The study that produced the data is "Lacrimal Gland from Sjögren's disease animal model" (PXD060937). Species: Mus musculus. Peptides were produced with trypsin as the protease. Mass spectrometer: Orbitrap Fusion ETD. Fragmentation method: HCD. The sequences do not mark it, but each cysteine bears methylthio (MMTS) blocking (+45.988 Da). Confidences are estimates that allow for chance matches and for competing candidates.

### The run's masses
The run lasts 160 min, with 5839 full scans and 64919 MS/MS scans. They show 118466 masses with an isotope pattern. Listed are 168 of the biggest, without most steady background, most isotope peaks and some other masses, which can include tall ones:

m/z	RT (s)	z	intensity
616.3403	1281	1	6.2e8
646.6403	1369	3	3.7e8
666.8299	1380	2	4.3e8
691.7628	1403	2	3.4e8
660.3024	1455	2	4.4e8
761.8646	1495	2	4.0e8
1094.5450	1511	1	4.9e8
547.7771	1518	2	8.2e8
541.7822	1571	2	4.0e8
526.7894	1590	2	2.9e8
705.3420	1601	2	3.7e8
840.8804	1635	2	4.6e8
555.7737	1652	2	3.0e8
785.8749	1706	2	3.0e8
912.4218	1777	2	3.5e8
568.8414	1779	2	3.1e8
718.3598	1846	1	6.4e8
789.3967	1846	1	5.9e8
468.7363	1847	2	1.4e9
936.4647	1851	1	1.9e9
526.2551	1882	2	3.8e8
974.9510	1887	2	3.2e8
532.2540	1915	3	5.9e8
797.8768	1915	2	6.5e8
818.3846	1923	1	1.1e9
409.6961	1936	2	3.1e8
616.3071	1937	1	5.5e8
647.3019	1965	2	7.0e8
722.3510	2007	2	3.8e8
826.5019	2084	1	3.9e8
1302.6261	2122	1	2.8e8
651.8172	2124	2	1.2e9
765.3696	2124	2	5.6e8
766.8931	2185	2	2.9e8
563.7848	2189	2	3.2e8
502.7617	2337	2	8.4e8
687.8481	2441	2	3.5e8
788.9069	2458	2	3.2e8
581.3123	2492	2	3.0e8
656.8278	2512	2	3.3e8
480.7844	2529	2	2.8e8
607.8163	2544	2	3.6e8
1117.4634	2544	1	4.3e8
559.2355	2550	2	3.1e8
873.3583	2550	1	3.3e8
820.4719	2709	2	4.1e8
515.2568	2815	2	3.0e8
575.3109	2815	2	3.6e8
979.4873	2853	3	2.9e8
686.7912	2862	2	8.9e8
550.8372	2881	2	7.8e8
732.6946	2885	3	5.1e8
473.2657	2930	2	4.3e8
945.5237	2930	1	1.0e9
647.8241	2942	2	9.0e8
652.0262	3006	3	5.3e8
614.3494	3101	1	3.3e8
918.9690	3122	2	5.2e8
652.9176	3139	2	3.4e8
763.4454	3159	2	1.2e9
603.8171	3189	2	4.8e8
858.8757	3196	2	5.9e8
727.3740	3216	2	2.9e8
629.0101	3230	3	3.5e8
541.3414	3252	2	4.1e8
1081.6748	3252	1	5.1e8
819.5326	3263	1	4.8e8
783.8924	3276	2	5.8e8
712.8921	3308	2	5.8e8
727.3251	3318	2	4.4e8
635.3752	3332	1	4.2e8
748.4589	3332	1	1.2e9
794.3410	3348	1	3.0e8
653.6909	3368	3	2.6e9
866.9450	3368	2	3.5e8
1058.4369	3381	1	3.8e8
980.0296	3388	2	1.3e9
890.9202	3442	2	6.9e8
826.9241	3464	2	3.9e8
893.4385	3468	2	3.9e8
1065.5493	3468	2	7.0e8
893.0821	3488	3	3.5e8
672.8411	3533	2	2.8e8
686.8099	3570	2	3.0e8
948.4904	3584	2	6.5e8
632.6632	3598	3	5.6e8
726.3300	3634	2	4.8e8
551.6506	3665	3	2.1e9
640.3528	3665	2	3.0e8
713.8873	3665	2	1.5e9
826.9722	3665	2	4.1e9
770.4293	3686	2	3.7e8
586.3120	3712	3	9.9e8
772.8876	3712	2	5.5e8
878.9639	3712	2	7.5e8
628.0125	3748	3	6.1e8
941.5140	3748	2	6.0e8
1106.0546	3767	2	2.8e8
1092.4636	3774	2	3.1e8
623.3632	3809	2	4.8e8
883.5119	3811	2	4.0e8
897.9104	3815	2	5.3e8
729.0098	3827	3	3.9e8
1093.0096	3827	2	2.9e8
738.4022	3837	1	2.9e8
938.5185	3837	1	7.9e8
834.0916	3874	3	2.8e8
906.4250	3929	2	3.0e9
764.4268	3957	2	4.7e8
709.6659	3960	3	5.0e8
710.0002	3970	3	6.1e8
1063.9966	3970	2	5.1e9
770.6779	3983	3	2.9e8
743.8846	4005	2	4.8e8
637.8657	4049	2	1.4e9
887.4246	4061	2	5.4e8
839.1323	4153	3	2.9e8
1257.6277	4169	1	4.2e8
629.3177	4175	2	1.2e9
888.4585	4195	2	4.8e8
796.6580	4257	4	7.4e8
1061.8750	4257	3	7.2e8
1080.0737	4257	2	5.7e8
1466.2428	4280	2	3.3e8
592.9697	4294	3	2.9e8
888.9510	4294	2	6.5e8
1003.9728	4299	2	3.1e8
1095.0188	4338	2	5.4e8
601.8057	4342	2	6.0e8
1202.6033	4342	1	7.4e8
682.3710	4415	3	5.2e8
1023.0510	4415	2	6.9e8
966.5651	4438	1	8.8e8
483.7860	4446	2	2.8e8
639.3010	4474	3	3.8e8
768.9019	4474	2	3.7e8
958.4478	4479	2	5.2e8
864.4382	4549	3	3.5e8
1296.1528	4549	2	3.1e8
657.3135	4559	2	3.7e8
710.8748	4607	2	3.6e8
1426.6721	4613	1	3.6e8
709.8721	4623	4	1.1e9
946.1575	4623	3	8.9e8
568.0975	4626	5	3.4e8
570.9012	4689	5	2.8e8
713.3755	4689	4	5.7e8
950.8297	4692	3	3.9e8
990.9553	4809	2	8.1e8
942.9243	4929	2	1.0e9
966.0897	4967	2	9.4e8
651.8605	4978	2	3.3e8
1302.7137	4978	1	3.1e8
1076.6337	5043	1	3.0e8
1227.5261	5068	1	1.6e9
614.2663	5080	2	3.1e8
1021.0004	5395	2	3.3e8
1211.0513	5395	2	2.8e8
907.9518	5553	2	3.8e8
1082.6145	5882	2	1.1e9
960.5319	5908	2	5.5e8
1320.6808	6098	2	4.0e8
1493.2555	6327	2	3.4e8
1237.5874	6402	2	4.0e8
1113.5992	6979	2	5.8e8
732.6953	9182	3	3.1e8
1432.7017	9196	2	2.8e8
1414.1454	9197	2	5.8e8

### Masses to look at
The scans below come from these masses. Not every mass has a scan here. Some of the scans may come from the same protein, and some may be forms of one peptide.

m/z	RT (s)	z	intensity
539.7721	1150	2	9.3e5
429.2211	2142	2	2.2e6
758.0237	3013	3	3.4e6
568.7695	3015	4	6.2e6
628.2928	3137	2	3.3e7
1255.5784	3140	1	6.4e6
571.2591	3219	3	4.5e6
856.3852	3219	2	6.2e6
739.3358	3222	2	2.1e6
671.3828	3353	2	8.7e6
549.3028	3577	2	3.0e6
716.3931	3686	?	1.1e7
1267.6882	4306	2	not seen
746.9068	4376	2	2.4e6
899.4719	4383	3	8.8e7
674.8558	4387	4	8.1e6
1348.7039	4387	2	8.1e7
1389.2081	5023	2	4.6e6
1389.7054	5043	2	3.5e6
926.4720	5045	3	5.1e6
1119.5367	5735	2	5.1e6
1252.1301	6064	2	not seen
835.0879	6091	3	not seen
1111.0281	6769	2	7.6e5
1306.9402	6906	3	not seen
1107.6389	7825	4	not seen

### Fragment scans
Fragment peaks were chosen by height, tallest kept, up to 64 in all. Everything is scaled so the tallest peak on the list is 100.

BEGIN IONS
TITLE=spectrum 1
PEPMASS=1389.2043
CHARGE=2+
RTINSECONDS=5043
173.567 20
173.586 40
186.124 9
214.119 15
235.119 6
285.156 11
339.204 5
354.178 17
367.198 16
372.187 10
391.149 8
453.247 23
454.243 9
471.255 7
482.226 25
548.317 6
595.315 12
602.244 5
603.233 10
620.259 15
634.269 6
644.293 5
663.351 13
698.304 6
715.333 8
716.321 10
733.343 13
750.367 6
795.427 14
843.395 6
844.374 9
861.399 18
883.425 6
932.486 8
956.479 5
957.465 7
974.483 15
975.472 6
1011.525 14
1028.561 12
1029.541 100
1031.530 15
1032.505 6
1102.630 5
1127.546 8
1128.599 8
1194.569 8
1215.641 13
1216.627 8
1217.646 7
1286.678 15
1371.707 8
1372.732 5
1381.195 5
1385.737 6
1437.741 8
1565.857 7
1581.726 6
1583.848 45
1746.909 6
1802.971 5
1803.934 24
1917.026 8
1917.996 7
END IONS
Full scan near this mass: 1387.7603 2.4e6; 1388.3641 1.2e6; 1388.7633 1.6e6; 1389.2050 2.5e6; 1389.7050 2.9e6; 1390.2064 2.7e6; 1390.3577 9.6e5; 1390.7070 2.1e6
Assignment: NVASVCLQIGYPTVASVPHSIIN[Deamidated]GYK, firm, 99%
Annotated peaks: {"a2": 186.124, "b2": 214.119, "internal PH": 235.119, "b3": 285.156, "b4-H2O": 354.178, "y3": 367.198, "b4": 372.187, "internal CLQ": 391.149, "b5-H2O": 453.247, "b5": 471.255, "y4": 482.226, "internal PHSII": 548.317, "y5": 595.315, "b6-H2O": 602.244, "b6-NH3": 603.233, "b6": 620.259, "internal PHSIIN[Deamidated]": 663.351, "b7-H2O": 715.333, "b7": 733.343, "y7": 795.427, "b8-H2O": 843.395, "b8-NH3": 844.374, "b8": 861.399, "y8": 932.486, "b9-H2O": 956.479, "b9-NH3": 957.465, "b9": 974.483, "y9-H2O": 1011.525, "y9": 1029.541, "y10": 1128.599, "b11": 1194.569, "y11": 1215.641, "y12": 1286.678, "y13": 1385.737, "y15": 1583.848, "y16": 1746.909, "y17": 1803.934, "y18": 1917.026}

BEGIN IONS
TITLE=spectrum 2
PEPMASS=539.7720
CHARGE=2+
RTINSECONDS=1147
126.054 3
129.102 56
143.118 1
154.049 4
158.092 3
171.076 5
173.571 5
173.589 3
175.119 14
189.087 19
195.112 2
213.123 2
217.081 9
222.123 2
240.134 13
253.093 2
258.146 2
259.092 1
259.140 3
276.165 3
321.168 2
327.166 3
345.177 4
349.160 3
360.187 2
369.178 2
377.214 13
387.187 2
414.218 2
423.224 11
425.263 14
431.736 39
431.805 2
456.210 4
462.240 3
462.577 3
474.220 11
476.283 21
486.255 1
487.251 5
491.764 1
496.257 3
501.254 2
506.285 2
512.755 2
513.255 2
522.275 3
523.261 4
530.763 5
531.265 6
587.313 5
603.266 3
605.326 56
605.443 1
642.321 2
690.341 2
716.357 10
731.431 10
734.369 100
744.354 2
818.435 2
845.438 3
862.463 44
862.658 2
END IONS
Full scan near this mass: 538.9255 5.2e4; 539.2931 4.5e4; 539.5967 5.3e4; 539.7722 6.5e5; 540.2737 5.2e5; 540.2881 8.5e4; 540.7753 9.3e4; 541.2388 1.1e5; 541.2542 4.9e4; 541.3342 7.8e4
Assignment: SEKEEVTTR, firm, 99%
Annotated peaks: {"y1-NH3": 158.092, "y1": 175.119, "a2": 189.087, "b2": 217.081, "internal EK-H2O": 240.134, "internal EK": 258.146, "internal EE": 259.092, "y2-NH3": 259.140, "y2": 276.165, "b3-H2O": 327.166, "b3": 345.177, "y3-NH3": 360.187, "internal EKE-H2O": 369.178, "y3": 377.214, "internal EKE": 387.187, "y7-NH3 2+": 423.224, "y7 2+": 431.736, "b4-H2O": 456.210, "b4": 474.220, "y4": 476.283, "internal KEEV": 486.255, "y8-H2O 2+": 487.251, "y8 2+": 496.257, "p-H2O 2+": 530.763, "p-NH3 2+": 531.265, "y5-H2O": 587.313, "b5": 603.266, "y5": 605.326, "y6-H2O": 716.357, "y6": 734.369, "y7-NH3": 845.438, "y7": 862.463}

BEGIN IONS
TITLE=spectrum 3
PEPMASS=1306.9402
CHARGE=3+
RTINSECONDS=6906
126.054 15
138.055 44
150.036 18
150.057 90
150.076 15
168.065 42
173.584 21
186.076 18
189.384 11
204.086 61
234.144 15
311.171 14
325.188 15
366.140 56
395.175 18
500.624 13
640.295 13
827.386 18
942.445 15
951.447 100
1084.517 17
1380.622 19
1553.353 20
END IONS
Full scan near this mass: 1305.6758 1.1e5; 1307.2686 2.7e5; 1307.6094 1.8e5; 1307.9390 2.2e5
Assignment: unidentified

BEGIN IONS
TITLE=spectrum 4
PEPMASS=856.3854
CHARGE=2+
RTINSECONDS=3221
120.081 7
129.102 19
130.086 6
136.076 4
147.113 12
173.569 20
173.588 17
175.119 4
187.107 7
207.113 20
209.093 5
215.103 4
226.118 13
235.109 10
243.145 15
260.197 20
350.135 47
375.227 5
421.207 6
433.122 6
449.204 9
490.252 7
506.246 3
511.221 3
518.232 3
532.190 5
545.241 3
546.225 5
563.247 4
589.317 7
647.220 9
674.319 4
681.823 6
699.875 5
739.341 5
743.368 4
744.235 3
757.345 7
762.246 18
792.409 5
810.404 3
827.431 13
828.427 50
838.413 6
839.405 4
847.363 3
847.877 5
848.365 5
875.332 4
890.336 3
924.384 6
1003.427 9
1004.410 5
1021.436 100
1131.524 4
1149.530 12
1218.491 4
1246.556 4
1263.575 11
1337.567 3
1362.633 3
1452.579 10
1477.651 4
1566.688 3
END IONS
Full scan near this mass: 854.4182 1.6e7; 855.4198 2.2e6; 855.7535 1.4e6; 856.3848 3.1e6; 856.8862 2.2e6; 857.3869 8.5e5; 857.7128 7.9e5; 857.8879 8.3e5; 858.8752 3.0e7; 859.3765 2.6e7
Assignment: SFDVNKPGCEVDDLK, firm, 99%
Annotated peaks: {"imm(F)": 120.081, "y1-H2O": 129.102, "y1-NH3": 130.086, "y1": 147.113, "internal DV-CO": 187.107, "a2": 207.113, "internal DV": 215.103, "b2": 235.109, "internal NK": 243.145, "y2": 260.197, "b3": 350.135, "y3": 375.227, "a4": 421.207, "internal PGCE": 433.122, "b4": 449.204, "y4": 490.252, "y9 2+": 511.221, "internal PGCEV": 532.190, "b5-H2O": 545.241, "b5-NH3": 546.225, "b5": 563.247, "y5": 589.317, "internal PGCEVD": 647.220, "b6-NH3": 674.319, "y12 2+": 681.823, "y13 2+": 739.341, "p-NH3 2+": 847.877, "y8": 924.384, "y9-H2O": 1003.427, "y9-NH3": 1004.410, "y9": 1021.436, "y10-H2O": 1131.524, "y10": 1149.530, "y11-NH3": 1246.556, "y11": 1263.575, "b12": 1337.567, "y12": 1362.633, "b13": 1452.579, "y13": 1477.651}

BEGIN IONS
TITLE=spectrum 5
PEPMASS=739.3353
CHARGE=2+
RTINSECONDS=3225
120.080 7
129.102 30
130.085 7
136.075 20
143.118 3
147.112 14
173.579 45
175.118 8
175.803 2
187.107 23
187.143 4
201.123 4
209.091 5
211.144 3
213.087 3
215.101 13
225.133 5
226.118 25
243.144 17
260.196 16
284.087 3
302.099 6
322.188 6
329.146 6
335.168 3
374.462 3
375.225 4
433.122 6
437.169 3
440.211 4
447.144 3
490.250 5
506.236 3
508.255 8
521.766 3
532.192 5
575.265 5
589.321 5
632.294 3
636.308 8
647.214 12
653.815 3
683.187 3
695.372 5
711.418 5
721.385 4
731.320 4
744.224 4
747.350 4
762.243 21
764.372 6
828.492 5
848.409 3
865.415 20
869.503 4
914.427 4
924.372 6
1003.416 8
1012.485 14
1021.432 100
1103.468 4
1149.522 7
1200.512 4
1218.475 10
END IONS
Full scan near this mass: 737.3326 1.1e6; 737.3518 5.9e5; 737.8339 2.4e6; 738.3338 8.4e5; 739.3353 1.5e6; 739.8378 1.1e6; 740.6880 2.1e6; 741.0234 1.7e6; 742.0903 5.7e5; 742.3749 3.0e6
Relative to scan 4, the neutral mass is about 234.10 Da lighter. Shared peaks include scan 4's y1, y2, y3, y4, y5, y8, y9 and y10. Shifted by that mass: scan 4's b4 to 215.101 (b2 here), b5 to 329.146 (b3 here), b12 to 1103.468 (b10 here), b13 to 1218.475 (b11 here).
Assignment: DVNKPGCEVDDLK, firm, 99%
Annotated peaks: {"y1-H2O": 129.102, "y1-NH3": 130.085, "y1": 147.112, "a2": 187.107, "b2": 215.101, "y2": 260.196, "b3": 329.146, "y3": 375.225, "internal PGCE": 433.122, "b4-NH3": 440.211, "y4": 490.250, "internal PGCEV": 532.192, "y10 2+": 575.265, "y5": 589.321, "y11 2+": 632.294, "internal PGCEVD": 647.214, "y8": 924.372, "y9-H2O": 1003.416, "y9": 1021.432, "b10": 1103.468, "y10": 1149.522, "b11": 1218.475}

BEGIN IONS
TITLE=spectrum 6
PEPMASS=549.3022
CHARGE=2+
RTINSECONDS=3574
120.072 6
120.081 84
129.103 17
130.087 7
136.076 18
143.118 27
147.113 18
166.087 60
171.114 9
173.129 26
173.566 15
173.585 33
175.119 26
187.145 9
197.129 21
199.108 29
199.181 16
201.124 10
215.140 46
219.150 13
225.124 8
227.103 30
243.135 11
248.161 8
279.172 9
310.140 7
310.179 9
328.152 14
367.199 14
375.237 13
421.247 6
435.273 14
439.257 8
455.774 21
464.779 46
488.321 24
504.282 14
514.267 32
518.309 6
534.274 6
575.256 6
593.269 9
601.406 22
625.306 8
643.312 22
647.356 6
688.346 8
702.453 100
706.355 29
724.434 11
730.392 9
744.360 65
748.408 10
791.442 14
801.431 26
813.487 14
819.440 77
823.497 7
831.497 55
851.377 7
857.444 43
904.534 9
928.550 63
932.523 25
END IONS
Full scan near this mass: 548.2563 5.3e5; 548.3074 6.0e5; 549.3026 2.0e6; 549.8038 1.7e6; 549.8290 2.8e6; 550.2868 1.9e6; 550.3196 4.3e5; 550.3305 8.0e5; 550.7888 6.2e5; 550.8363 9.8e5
Assignment: LLGPHETALF, firm, 99%
Annotated peaks: {"imm(F)": 120.081, "y1": 166.087, "a2": 199.181, "y2": 279.172, "b5": 518.309, "b6": 647.356, "b7-H2O": 730.392, "b7": 748.408, "a8": 791.442, "b8-H2O": 801.431, "b8": 819.440, "a9": 904.534, "b9": 932.523}

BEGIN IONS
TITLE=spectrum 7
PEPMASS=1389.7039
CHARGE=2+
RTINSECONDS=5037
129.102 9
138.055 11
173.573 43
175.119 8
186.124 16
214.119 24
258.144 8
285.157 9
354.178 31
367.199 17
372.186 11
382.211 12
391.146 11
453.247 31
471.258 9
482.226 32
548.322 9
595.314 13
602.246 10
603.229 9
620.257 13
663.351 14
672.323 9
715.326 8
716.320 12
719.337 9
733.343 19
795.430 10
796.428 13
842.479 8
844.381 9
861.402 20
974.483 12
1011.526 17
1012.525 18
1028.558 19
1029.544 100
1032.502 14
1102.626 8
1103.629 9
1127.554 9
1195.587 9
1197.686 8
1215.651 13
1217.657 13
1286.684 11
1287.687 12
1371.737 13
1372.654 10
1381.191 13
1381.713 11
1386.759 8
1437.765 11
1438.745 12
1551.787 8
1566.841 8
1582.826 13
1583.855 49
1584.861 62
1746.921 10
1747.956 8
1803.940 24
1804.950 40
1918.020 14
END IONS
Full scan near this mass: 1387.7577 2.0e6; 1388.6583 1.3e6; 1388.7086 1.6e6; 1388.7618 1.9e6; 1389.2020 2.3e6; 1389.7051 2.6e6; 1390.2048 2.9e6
Assignment: NVASVCLQIGYPTVASVPHSIIN[Deamidated]GYK at M+1, good, 90%
Annotated peaks: {"y1-H2O": 129.102, "a2": 186.124, "b2": 214.119, "internal VAS": 258.144, "b3": 285.157, "b4-H2O": 354.178, "y3": 367.199, "b4": 372.186, "b5-H2O": 453.247, "b5": 471.258, "y4": 482.226, "internal PHSII": 548.322, "y5": 595.314, "b6-H2O": 602.246, "b6-NH3": 603.229, "b6": 620.257, "internal PHSIIN[Deamidated]": 663.351, "b7-H2O": 715.326, "b7-NH3": 716.320, "b7": 733.343, "y7": 795.430, "y7 isotope": 796.428, "b8-NH3": 844.381, "b8": 861.402, "b9": 974.483, "y9-H2O": 1011.526, "y9-NH3": 1012.525, "y9": 1029.544, "y11": 1215.651, "y12": 1286.684, "y12 isotope": 1287.687, "y15-NH3": 1566.841, "y15": 1583.855, "y15 isotope": 1584.861, "y16": 1746.921, "y17": 1803.940, "y17 isotope": 1804.950}

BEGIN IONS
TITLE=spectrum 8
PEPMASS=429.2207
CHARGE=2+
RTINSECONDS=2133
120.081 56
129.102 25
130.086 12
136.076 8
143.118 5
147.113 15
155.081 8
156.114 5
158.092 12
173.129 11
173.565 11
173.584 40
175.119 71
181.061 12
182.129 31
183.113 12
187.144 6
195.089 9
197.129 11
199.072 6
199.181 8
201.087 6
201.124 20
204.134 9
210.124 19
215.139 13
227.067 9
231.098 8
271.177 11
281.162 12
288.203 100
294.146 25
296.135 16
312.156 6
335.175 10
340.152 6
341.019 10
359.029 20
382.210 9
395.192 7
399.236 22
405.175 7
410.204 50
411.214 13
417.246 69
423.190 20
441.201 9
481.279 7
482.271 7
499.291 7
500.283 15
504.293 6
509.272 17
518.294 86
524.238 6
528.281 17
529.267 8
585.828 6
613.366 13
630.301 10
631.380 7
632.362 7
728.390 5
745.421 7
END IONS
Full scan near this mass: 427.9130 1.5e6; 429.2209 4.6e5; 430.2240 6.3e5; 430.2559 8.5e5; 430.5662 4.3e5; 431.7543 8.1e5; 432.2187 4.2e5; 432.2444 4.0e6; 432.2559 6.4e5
Assignment: ED[Dehydrated]LTEIR, tentative, 55%; EDLT[Dehydrated]EIR, speculative, 20%; E[Dehydrated]DLTEIR, speculative, 10%
Annotated peaks for the first candidate: {"y1-NH3": 158.092, "y1": 175.119, "internal LT-CO": 187.144, "internal LT-H2O": 197.129, "a2": 199.072, "internal LT": 215.139, "b2": 227.067, "internal TE": 231.098, "y2-NH3": 271.177, "y2": 288.203, "a3": 312.156, "b3": 340.152, "y3-H2O": 399.236, "y3": 417.246, "b4-H2O": 423.190, "b4": 441.201, "y4-H2O": 500.283, "y4": 518.294, "y5-H2O": 613.366, "y5": 631.380, "y6": 728.390}

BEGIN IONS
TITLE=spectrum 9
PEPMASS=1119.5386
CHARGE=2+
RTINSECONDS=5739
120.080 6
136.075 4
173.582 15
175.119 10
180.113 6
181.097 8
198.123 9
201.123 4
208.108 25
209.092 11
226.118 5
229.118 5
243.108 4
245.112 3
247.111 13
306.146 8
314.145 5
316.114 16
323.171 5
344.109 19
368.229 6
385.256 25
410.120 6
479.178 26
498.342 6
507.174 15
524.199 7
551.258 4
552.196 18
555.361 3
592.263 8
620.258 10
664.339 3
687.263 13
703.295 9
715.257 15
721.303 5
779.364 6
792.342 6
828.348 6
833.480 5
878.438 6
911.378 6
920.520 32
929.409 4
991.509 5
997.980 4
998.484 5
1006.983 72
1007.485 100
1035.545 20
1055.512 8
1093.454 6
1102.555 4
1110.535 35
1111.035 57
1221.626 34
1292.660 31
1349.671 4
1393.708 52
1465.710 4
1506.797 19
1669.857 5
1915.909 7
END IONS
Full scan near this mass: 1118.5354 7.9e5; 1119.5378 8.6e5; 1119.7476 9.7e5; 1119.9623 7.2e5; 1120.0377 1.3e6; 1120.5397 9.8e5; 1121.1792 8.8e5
Assignment: QPPPCYLTAWDSSTFLPLR, firm, 99%
Annotated peaks: {"imm(F)": 120.080, "imm(Y)": 136.075, "y1": 175.119, "a2": 198.123, "b2-H2O": 208.108, "b2-NH3": 209.092, "b2": 226.118, "b3-NH3": 306.146, "b3": 323.171, "internal PPC": 344.109, "y3-NH3": 368.229, "y3": 385.256, "internal PCY": 410.120, "y4": 498.342, "internal PPCY": 507.174, "b5-NH3": 552.196, "internal PPCYL": 620.258, "b6-NH3": 715.257, "internal PPCYLT": 721.303, "b7-NH3": 828.348, "y7": 833.480, "y8": 920.520, "y17-H2O 2+": 997.980, "y17-H2O 2+ isotope": 998.484, "y17 2+": 1006.983, "y17 2+ isotope": 1007.485, "y9": 1035.545, "y18 2+": 1055.512, "p-H2O 2+": 1110.535, "p-NH3 2+": 1111.035, "y10": 1221.626, "y11": 1292.660, "y12": 1393.708, "y13": 1506.797, "y14": 1669.857, "y16": 1915.909}

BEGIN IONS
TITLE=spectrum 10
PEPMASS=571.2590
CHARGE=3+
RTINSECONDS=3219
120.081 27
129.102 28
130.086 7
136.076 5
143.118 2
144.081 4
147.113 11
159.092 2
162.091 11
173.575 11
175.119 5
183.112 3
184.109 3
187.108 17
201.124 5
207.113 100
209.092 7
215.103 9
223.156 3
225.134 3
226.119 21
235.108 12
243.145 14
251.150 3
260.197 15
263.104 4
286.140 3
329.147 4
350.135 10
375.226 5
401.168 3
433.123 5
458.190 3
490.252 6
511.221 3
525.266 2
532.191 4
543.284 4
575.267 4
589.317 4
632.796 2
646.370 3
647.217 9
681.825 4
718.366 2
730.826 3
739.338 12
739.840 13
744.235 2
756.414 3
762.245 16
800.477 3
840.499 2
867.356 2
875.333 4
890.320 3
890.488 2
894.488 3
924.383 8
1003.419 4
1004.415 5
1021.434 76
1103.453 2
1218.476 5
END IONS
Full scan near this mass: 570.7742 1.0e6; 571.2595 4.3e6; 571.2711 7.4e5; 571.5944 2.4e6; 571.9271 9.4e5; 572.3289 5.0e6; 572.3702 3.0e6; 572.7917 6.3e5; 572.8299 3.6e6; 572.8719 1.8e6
The same neutral mass as scan 4, in a different charge state and at about the same time. The peaks in common include that scan's y3, y4, y5, y8, y9, y9 2+, y12 2+ and y13 2+.
Assignment: SFDVNKPGCEVDDLK, firm, 99%
Annotated peaks: {"imm(F)": 120.081, "y1-H2O": 129.102, "y1-NH3": 130.086, "y1": 147.113, "internal DV-CO": 187.108, "a2": 207.113, "internal DV": 215.103, "b2": 235.108, "internal NK": 243.145, "y2": 260.197, "internal FD": 263.104, "internal DVN": 329.147, "b3": 350.135, "y3": 375.226, "internal PGCE": 433.123, "y4": 490.252, "y9 2+": 511.221, "internal PGCEV": 532.191, "y10 2+": 575.267, "y5": 589.317, "internal PGCEVD": 647.217, "y12 2+": 681.825, "y6": 718.366, "y13-NH3 2+": 730.826, "y13 2+": 739.338, "y13 2+ isotope": 739.840, "y7": 867.356, "y8": 924.383, "y9-H2O": 1003.419, "y9-NH3": 1004.415, "y9": 1021.434}

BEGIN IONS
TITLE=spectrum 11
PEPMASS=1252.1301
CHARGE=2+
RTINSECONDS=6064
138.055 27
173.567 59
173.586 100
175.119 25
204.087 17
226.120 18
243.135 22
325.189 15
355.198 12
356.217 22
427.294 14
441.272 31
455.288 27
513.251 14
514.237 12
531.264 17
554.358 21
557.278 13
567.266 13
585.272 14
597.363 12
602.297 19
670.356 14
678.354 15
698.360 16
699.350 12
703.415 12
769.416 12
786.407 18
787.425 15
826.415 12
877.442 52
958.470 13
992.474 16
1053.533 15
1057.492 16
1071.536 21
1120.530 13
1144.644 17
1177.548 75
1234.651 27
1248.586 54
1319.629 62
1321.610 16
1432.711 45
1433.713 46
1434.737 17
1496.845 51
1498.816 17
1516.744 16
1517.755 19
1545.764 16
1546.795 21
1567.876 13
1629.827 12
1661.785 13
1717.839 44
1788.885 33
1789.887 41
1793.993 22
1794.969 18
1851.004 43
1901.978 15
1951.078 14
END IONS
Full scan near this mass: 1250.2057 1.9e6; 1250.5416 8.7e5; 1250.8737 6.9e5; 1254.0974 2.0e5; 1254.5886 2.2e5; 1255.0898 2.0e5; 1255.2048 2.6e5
Assignment: ATMNLALAGDILAAGQDAQCQLLR, firm, 99%
Annotated peaks: {"y1": 175.119, "b5-H2O": 513.251, "b5-NH3": 514.237, "b5": 531.264, "b6-NH3": 585.272, "b6": 602.297, "y5": 678.354, "b7-NH3": 698.360, "b8": 786.407, "b9-NH3": 826.415, "y7": 877.442, "b10": 958.470, "y8": 992.474, "b11-H2O": 1053.533, "b11": 1071.536, "y9": 1120.530, "y10": 1177.548, "y11": 1248.586, "y12": 1319.629, "y13": 1432.711, "y13 isotope": 1433.713, "y14": 1545.764, "y16": 1717.839, "y17": 1788.885, "y17 isotope": 1789.887, "y18": 1901.978}

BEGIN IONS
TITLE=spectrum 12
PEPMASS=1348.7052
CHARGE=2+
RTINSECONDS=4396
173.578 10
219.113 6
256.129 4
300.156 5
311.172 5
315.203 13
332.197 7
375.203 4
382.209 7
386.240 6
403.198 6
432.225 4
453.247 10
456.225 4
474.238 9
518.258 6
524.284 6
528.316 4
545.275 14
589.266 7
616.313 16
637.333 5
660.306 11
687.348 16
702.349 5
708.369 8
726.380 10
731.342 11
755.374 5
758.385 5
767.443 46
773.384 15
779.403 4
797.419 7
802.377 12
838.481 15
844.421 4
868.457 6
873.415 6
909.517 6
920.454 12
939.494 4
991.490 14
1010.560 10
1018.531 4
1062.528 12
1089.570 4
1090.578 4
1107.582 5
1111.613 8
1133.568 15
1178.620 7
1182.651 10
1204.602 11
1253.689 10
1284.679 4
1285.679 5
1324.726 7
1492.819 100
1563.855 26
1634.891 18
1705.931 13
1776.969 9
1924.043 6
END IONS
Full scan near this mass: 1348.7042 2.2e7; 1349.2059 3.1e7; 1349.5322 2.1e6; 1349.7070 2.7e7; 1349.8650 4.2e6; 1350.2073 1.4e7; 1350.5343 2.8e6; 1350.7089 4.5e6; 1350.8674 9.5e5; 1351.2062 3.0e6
Assignment: AFLADPSAFAAAAPAAAATTAAPAAAAAPAK, firm, 99%
Annotated peaks: {"b2": 219.113, "internal PSA": 256.129, "internal LAD": 300.156, "internal AAAP": 311.172, "y3": 315.203, "b3": 332.197, "internal PAAAA": 382.209, "y4": 386.240, "internal PSAF": 403.198, "internal PAAAAA": 453.247, "internal PSAFA": 474.238, "b5": 518.258, "y6": 528.316, "internal PSAFAA": 545.275, "b7": 702.349, "b8-H2O": 755.374, "y9": 767.443, "b8": 773.384, "y10": 838.481, "y11": 909.517, "b9": 920.454, "b10": 991.490, "y12": 1010.560, "b11": 1062.528, "y13": 1111.613, "b12": 1133.568, "y14": 1182.651, "b13": 1204.602, "y15": 1253.689, "y16": 1324.726, "y18": 1492.819, "y19": 1563.855, "y20": 1634.891, "y21": 1705.931, "y22": 1776.969, "y23": 1924.043}

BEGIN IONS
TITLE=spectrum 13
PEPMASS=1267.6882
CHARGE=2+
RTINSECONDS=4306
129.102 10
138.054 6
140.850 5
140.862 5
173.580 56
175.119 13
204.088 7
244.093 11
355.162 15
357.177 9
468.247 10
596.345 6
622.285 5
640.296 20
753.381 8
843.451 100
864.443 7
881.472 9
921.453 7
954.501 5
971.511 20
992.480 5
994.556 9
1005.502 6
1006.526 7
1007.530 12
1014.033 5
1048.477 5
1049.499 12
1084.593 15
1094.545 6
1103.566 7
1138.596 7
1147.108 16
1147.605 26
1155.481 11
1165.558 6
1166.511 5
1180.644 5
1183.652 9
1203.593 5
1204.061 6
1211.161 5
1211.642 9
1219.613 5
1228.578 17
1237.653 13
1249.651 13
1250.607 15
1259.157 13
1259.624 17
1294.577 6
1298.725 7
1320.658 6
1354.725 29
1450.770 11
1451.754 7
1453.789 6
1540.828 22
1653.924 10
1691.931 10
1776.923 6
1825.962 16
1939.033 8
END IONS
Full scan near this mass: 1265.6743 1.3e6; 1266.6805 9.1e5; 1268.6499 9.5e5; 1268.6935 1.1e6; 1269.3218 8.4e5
Assignment: LKPEQLGDISVGNVLQPGAGAIMAR, firm, 99%
Annotated peaks: {"y1": 175.119, "internal PEQ": 355.162, "internal PEQL": 468.247, "b5": 596.345, "internal PEQLGD": 640.296, "y9": 843.451, "b8-NH3": 864.443, "b8": 881.472, "y10": 971.511, "b9": 994.556, "y11": 1084.593, "y23-NH3 2+": 1138.596, "y23 2+": 1147.108, "y23 2+ isotope": 1147.605, "b11": 1180.644, "y12": 1183.652, "y24 2+": 1211.161, "y14": 1354.725, "b14": 1450.770, "y15": 1453.789, "y16": 1540.828, "y17": 1653.924, "b16": 1691.931, "y19": 1825.962, "y20": 1939.033}

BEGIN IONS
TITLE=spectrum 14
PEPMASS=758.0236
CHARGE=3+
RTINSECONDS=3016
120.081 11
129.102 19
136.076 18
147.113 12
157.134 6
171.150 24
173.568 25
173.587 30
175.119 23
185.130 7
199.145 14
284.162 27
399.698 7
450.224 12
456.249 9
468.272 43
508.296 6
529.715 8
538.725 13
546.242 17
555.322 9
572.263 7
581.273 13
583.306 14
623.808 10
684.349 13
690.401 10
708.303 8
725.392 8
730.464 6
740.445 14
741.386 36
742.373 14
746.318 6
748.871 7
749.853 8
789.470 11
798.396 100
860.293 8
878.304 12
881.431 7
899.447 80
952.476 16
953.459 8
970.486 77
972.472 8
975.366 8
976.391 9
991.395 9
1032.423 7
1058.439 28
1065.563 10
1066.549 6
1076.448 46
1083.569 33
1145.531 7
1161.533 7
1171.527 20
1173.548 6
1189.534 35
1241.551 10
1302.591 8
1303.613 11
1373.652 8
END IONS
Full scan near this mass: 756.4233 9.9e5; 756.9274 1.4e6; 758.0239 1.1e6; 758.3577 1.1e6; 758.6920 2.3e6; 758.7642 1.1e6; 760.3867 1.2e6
Assignment: VVCFNHDNTLLATGGTDGHVR, firm, 99%
Annotated peaks: {"imm(F)": 120.081, "internal LA-CO": 157.134, "a2": 171.150, "y1": 175.119, "internal LA": 185.130, "b2": 199.145, "y8 2+": 399.698, "y9 2+": 450.224, "y4": 468.272, "b9-H2O 2+": 529.715, "b9 2+": 538.725, "y5": 583.306, "y6": 684.349, "y7": 741.386, "b6": 746.318, "y8": 798.396, "y9-H2O": 881.431, "y9": 899.447, "y10-H2O": 952.476, "y10-NH3": 953.459, "y10": 970.486, "b8": 975.366, "b9-H2O": 1058.439, "y11-H2O": 1065.563, "y11-NH3": 1066.549, "b9": 1076.448, "y11": 1083.569, "a10": 1161.533, "b10-H2O": 1171.527, "b10": 1189.534, "b11": 1302.591, "b12": 1373.652}

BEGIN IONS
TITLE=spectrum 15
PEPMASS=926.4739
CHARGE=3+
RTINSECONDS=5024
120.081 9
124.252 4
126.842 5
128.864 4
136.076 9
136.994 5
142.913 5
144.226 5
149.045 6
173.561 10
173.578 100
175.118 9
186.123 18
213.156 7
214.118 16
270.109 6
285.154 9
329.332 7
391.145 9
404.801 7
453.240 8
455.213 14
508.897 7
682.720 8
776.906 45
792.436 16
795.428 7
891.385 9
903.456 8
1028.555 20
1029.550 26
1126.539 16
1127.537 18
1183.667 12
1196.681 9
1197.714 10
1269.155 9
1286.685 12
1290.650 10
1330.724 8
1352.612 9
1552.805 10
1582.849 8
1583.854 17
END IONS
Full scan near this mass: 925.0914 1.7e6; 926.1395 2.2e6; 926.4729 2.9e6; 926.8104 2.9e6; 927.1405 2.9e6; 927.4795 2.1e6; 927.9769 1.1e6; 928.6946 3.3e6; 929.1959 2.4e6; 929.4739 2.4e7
The same neutral mass as scan 1, in a different charge state and at about the same time. The peaks in common include scan 1's b2, b3, y7, y9, y12 and y15.
Assignment: NVASVCLQIGYPTVASVPHSIIN[Deamidated]GYK, tentative, 50%; none of these, tentative, 50%
Annotated peaks: {"imm(Y)": 136.076, "a2": 186.123, "b2": 214.118, "b3": 285.154, "b5-H2O": 453.240, "y15 2+": 792.436, "y7": 795.428, "y9": 1029.550, "y12": 1286.685, "y15": 1583.854}

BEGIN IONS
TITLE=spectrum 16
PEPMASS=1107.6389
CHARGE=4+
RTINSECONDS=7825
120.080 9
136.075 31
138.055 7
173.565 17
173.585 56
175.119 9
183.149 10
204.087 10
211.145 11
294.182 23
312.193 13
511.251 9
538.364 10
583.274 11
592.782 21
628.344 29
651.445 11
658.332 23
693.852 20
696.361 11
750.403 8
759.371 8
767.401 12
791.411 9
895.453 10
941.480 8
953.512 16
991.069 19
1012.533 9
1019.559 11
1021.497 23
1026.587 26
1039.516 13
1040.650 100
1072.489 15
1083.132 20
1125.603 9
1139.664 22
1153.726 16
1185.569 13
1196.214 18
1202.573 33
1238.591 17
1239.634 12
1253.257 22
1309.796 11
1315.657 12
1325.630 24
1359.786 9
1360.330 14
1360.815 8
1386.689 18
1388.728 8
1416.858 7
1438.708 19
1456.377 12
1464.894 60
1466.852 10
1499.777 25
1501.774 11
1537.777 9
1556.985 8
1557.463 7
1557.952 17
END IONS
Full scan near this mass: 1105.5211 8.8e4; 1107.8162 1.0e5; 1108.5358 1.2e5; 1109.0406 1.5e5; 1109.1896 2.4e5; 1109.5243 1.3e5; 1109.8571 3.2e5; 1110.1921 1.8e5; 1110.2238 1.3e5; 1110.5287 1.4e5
Assignment: LPEQDIAQGSYIALPLTLLLLLAGYNHDKLIPLLLQLTSR, fair, 75%; PLEQDIAQGSYIALPLTLLLLLAGYNHDKLIPLLLQLTSR, speculative, 15%
Annotated peaks for the first candidate: {"imm(Y)": 136.075, "y1": 175.119, "a2": 183.149, "b2": 211.145, "a3": 312.193, "internal PLTLL": 538.364, "b5": 583.274, "internal PLTLLL": 651.445, "b6": 696.361, "b7": 767.401, "b8": 895.453, "y17 2+": 991.069, "b10-H2O": 1021.497, "y18 2+": 1026.587, "b10": 1039.516, "y9": 1040.650, "y19 2+": 1083.132, "y20 2+": 1139.664, "y10": 1153.726, "y21 2+": 1196.214, "b11": 1202.573, "b12": 1315.657, "b13": 1386.689, "y26-NH3 2+": 1456.377, "y26 2+": 1464.894, "b14": 1499.777}

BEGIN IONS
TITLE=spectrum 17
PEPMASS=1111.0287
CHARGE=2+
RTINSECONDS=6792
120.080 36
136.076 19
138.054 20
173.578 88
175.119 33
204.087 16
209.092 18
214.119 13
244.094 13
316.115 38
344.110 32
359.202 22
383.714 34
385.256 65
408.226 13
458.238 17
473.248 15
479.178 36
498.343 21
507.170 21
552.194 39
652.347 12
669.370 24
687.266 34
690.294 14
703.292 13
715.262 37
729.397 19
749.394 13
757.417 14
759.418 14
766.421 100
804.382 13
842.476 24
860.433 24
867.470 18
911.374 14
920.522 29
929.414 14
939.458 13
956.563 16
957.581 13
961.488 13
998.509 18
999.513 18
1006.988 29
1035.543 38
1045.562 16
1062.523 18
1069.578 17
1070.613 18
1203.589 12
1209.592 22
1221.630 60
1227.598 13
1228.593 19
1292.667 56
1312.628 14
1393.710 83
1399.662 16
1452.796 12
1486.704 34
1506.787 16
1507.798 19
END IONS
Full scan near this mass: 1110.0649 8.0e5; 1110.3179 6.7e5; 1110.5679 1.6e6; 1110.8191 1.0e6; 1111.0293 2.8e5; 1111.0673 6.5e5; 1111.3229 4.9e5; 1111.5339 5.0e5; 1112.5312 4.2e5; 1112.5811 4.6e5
Relative to scan 9, the neutral mass is about 17.02 Da lighter. The peaks in common include that scan's y4, y8, y9, y10, y11, y12, y13 and y17 2+. Shifted by that mass: that scan's b2 to 209.092.
Assignment: [Gln->pyro-Glu]-QPPPCYLTAWDSSTFLPLR, firm, 99%
Annotated peaks: {"imm(F)": 120.080, "imm(Y)": 136.076, "y1": 175.119, "b2": 209.092, "internal PPC": 344.110, "y3": 385.256, "y4": 498.343, "b5": 552.194, "a6": 687.266, "b6": 715.262, "b8-H2O": 911.374, "y8": 920.522, "y17 2+": 1006.988, "y9": 1035.543, "y10": 1221.630, "y11": 1292.667, "y12": 1393.710, "y13": 1506.787, "y13 isotope": 1507.798}

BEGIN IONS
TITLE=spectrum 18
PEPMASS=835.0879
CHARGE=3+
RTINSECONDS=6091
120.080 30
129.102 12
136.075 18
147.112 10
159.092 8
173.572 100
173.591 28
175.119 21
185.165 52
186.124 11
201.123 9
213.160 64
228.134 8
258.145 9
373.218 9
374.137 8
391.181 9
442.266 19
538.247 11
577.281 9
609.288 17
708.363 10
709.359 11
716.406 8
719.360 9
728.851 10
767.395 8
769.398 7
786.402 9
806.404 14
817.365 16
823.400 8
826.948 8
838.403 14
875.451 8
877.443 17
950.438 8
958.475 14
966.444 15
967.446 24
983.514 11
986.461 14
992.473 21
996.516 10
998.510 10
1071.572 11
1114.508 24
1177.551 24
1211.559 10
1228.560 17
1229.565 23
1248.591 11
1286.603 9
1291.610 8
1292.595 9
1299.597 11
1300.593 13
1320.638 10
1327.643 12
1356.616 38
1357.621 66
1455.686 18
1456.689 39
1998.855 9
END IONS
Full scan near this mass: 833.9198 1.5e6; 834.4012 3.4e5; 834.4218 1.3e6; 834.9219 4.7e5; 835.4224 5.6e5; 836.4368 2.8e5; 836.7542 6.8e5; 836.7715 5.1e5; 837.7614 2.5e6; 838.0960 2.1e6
The same neutral mass as scan 11, in a different charge state and at about the same time. The peaks in common include that scan's b10, y1, y7, y8, y10 and y11.
Assignment: ATMNLALAGDILAAGQDAQCQLLR, good, 90%
Annotated peaks: {"y1": 175.119, "b8-NH3": 769.398, "y6": 806.404, "y7": 877.443, "b10": 958.475, "y8": 992.473, "y10": 1177.551, "y11": 1248.591}

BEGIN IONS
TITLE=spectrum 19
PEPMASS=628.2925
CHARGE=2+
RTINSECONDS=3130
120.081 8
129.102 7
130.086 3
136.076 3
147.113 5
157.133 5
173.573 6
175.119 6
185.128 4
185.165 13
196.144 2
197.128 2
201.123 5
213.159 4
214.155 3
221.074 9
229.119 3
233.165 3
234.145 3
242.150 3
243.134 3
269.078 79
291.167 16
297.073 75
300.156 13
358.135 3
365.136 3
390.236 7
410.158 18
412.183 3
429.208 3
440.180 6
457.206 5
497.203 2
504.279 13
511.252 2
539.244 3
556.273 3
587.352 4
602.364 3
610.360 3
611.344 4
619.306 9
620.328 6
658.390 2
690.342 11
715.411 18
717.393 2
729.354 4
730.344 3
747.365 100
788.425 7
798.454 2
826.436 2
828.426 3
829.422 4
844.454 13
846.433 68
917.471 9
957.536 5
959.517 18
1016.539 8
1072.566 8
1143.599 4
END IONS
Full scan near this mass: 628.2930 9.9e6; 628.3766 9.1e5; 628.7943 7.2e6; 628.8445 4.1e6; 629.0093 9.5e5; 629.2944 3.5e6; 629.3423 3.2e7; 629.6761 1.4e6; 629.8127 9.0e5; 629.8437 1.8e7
Assignment: CFIVGADNVGSK, firm, 99%
Annotated peaks: {"imm(F)": 120.081, "y1-H2O": 129.102, "y1-NH3": 130.086, "y1": 147.113, "internal IV-CO": 185.165, "internal IV": 213.159, "y2": 234.145, "a2": 269.078, "y3": 291.167, "b2": 297.073, "internal GADN": 358.135, "y4": 390.236, "b3": 410.158, "y5": 504.279, "y6": 619.306, "y7": 690.342, "y8-H2O": 729.354, "y8-NH3": 730.344, "y8": 747.365, "y9-H2O": 828.426, "y9": 846.433, "y10": 959.517}

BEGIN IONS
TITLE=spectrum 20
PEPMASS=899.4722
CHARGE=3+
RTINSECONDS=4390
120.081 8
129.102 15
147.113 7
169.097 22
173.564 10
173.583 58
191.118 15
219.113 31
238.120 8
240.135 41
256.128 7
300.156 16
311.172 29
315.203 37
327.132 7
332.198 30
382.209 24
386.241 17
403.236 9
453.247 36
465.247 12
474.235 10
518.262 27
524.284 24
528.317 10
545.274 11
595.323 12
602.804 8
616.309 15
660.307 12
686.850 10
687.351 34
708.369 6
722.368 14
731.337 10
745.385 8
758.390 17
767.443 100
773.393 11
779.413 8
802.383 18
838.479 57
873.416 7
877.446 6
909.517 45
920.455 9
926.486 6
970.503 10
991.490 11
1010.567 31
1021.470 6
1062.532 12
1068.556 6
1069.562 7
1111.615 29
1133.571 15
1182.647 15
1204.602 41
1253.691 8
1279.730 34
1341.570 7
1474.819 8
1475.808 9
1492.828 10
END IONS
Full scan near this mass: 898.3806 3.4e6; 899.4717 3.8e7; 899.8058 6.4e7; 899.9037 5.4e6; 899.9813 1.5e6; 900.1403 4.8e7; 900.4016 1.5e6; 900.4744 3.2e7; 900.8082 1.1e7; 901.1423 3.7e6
The same neutral mass as scan 12, in a different charge state and at about the same time. Shared peaks include scan 12's y9, y10, y11, y12, y13, y14, y15 and y18.
Assignment: AFLADPSAFAAAAPAAAATTAAPAAAAAPAK, firm, 99%
Annotated peaks: {"imm(F)": 120.081, "y1-H2O": 129.102, "y1": 147.113, "internal AP": 169.097, "a2": 191.118, "b2": 219.113, "internal PSA-H2O": 238.120, "internal AAP": 240.135, "internal PSA": 256.128, "internal LAD": 300.156, "internal AAAP": 311.172, "y3": 315.203, "b3": 332.198, "internal PAAAA": 382.209, "y4": 386.241, "b4": 403.236, "internal PAAAAA": 453.247, "internal PSAFA": 474.235, "b5": 518.262, "y6": 528.317, "internal PSAFAA": 545.274, "a8": 745.385, "y9": 767.443, "b8": 773.393, "y10": 838.479, "y11": 909.517, "b9": 920.455, "b10": 991.490, "y12": 1010.567, "b11": 1062.532, "y13": 1111.615, "b12": 1133.571, "y14": 1182.647, "b13": 1204.602, "y15": 1253.691, "y18-H2O": 1474.819, "y18": 1492.828}

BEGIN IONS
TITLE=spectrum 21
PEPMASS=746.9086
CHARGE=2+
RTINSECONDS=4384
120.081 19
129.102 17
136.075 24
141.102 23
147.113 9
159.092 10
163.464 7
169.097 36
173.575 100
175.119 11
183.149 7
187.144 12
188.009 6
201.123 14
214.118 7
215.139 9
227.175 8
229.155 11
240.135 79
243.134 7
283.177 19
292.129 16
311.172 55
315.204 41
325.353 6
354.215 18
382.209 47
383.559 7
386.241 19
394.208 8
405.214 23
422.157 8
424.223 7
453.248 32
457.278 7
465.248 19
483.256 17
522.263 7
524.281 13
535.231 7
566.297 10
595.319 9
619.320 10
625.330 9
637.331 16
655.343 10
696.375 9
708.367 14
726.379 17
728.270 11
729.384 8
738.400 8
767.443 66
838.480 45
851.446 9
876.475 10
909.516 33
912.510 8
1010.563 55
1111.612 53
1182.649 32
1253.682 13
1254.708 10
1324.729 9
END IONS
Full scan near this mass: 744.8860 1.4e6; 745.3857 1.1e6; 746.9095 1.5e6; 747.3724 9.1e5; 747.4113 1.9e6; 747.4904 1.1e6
Relative to scan 20, the neutral mass is about 1203.59 Da lighter. Shared peaks include scan 20's y4, y9, y10, y11, y12, y13, y14 and y15.
Assignment: PAAAATTAAPAAAAAPAK, firm, 99%
Annotated peaks: {"y1-H2O": 129.102, "a2": 141.102, "y1": 147.113, "b2": 169.097, "y2-NH3": 201.123, "internal AAA": 214.118, "b3": 240.135, "a4": 283.177, "b4": 311.172, "y3": 315.204, "a5": 354.215, "b5": 382.209, "y4": 386.241, "internal PAAAAA": 453.248, "y5": 457.278, "b6-H2O": 465.248, "b6": 483.256, "b7-H2O": 566.297, "b8-H2O": 637.331, "b8": 655.343, "b9-H2O": 708.367, "b9": 726.379, "p-NH3 2+": 738.400, "y9": 767.443, "y10": 838.480, "y11": 909.516, "y12": 1010.563, "y13": 1111.612, "y14": 1182.649, "y15": 1253.682, "y16": 1324.729}

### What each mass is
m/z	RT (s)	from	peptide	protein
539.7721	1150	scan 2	SEKEEVTTR	Lmnb2
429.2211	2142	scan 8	ED[Dehydrated]LTEIR (site uncertain)	Rplp0
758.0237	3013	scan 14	VVCFNHDNTLLATGGTDGHVR	Preb
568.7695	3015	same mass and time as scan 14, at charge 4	VVCFNHDNTLLATGGTDGHVR	Preb
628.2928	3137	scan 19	CFIVGADNVGSK	Rplp0
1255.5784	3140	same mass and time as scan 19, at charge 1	CFIVGADNVGSK	Rplp0
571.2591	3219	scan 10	SFDVNKPGCEVDDLK	Eif2s3x (or a close relative)
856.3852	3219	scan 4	SFDVNKPGCEVDDLK	Eif2s3x (or a close relative)
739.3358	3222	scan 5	DVNKPGCEVDDLK	Eif2s3x (or a close relative)
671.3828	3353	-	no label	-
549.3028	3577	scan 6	LLGPHETALF	Preb
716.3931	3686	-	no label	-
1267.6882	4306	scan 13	LKPEQLGDISVGNVLQPGAGAIMAR	Acaa1b
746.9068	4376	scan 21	PAAAATTAAPAAAAAPAK	Rplp0
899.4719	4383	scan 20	AFLADPSAFAAAAPAAAATTAAPAAAAAPAK	Rplp0
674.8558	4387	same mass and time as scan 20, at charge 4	AFLADPSAFAAAAPAAAATTAAPAAAAAPAK	Rplp0
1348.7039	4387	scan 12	AFLADPSAFAAAAPAAAATTAAPAAAAAPAK	Rplp0
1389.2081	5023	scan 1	NVASVCLQIGYPTVASVPHSIIN[Deamidated]GYK	Rplp0
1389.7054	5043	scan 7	NVASVCLQIGYPTVASVPHSIIN[Deamidated]GYK at M+1	Rplp0
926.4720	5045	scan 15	NVASVCLQIGYPTVASVPHSIIN[Deamidated]GYK (uncertain)	Rplp0, if the peptide is right
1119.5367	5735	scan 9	QPPPCYLTAWDSSTFLPLR	Preb
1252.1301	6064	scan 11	ATMNLALAGDILAAGQDAQCQLLR	Preb
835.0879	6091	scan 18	ATMNLALAGDILAAGQDAQCQLLR	Preb
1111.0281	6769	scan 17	[Gln->pyro-Glu]-QPPPCYLTAWDSSTFLPLR	Preb
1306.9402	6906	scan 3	no label	-
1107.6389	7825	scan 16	LPEQDIAQGSYIALPLTLLLLLAGYNHDKLIPLLLQLTSR (uncertain)	Nomo1, if the peptide is right

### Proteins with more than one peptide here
- Scans 1, 7, 8, 12, 19, 20 and 21: 5 peptides of Large ribosomal subunit protein uL10 (Rplp0, P14869). These scans cover residues 27-38, 93-99, 221-246 and 267-297 of its 317 residues. Scan 15 may belong here too.
- Scans 4, 5 and 10: 2 peptides of Eukaryotic translation initiation factor 2 subunit 3, X-linked (Eif2s3x, Q9Z0N1). These scans cover residues 261-275 of its 472 residues. Each could also come from a close relative.
- Scans 6, 9, 11, 14, 17 and 18: 4 peptides of Guanine nucleotide-exchange factor SEC12 (Preb, Q9WUQ2). These scans cover residues 71-94, 159-179, 276-294 and 361-370 of its 417 residues.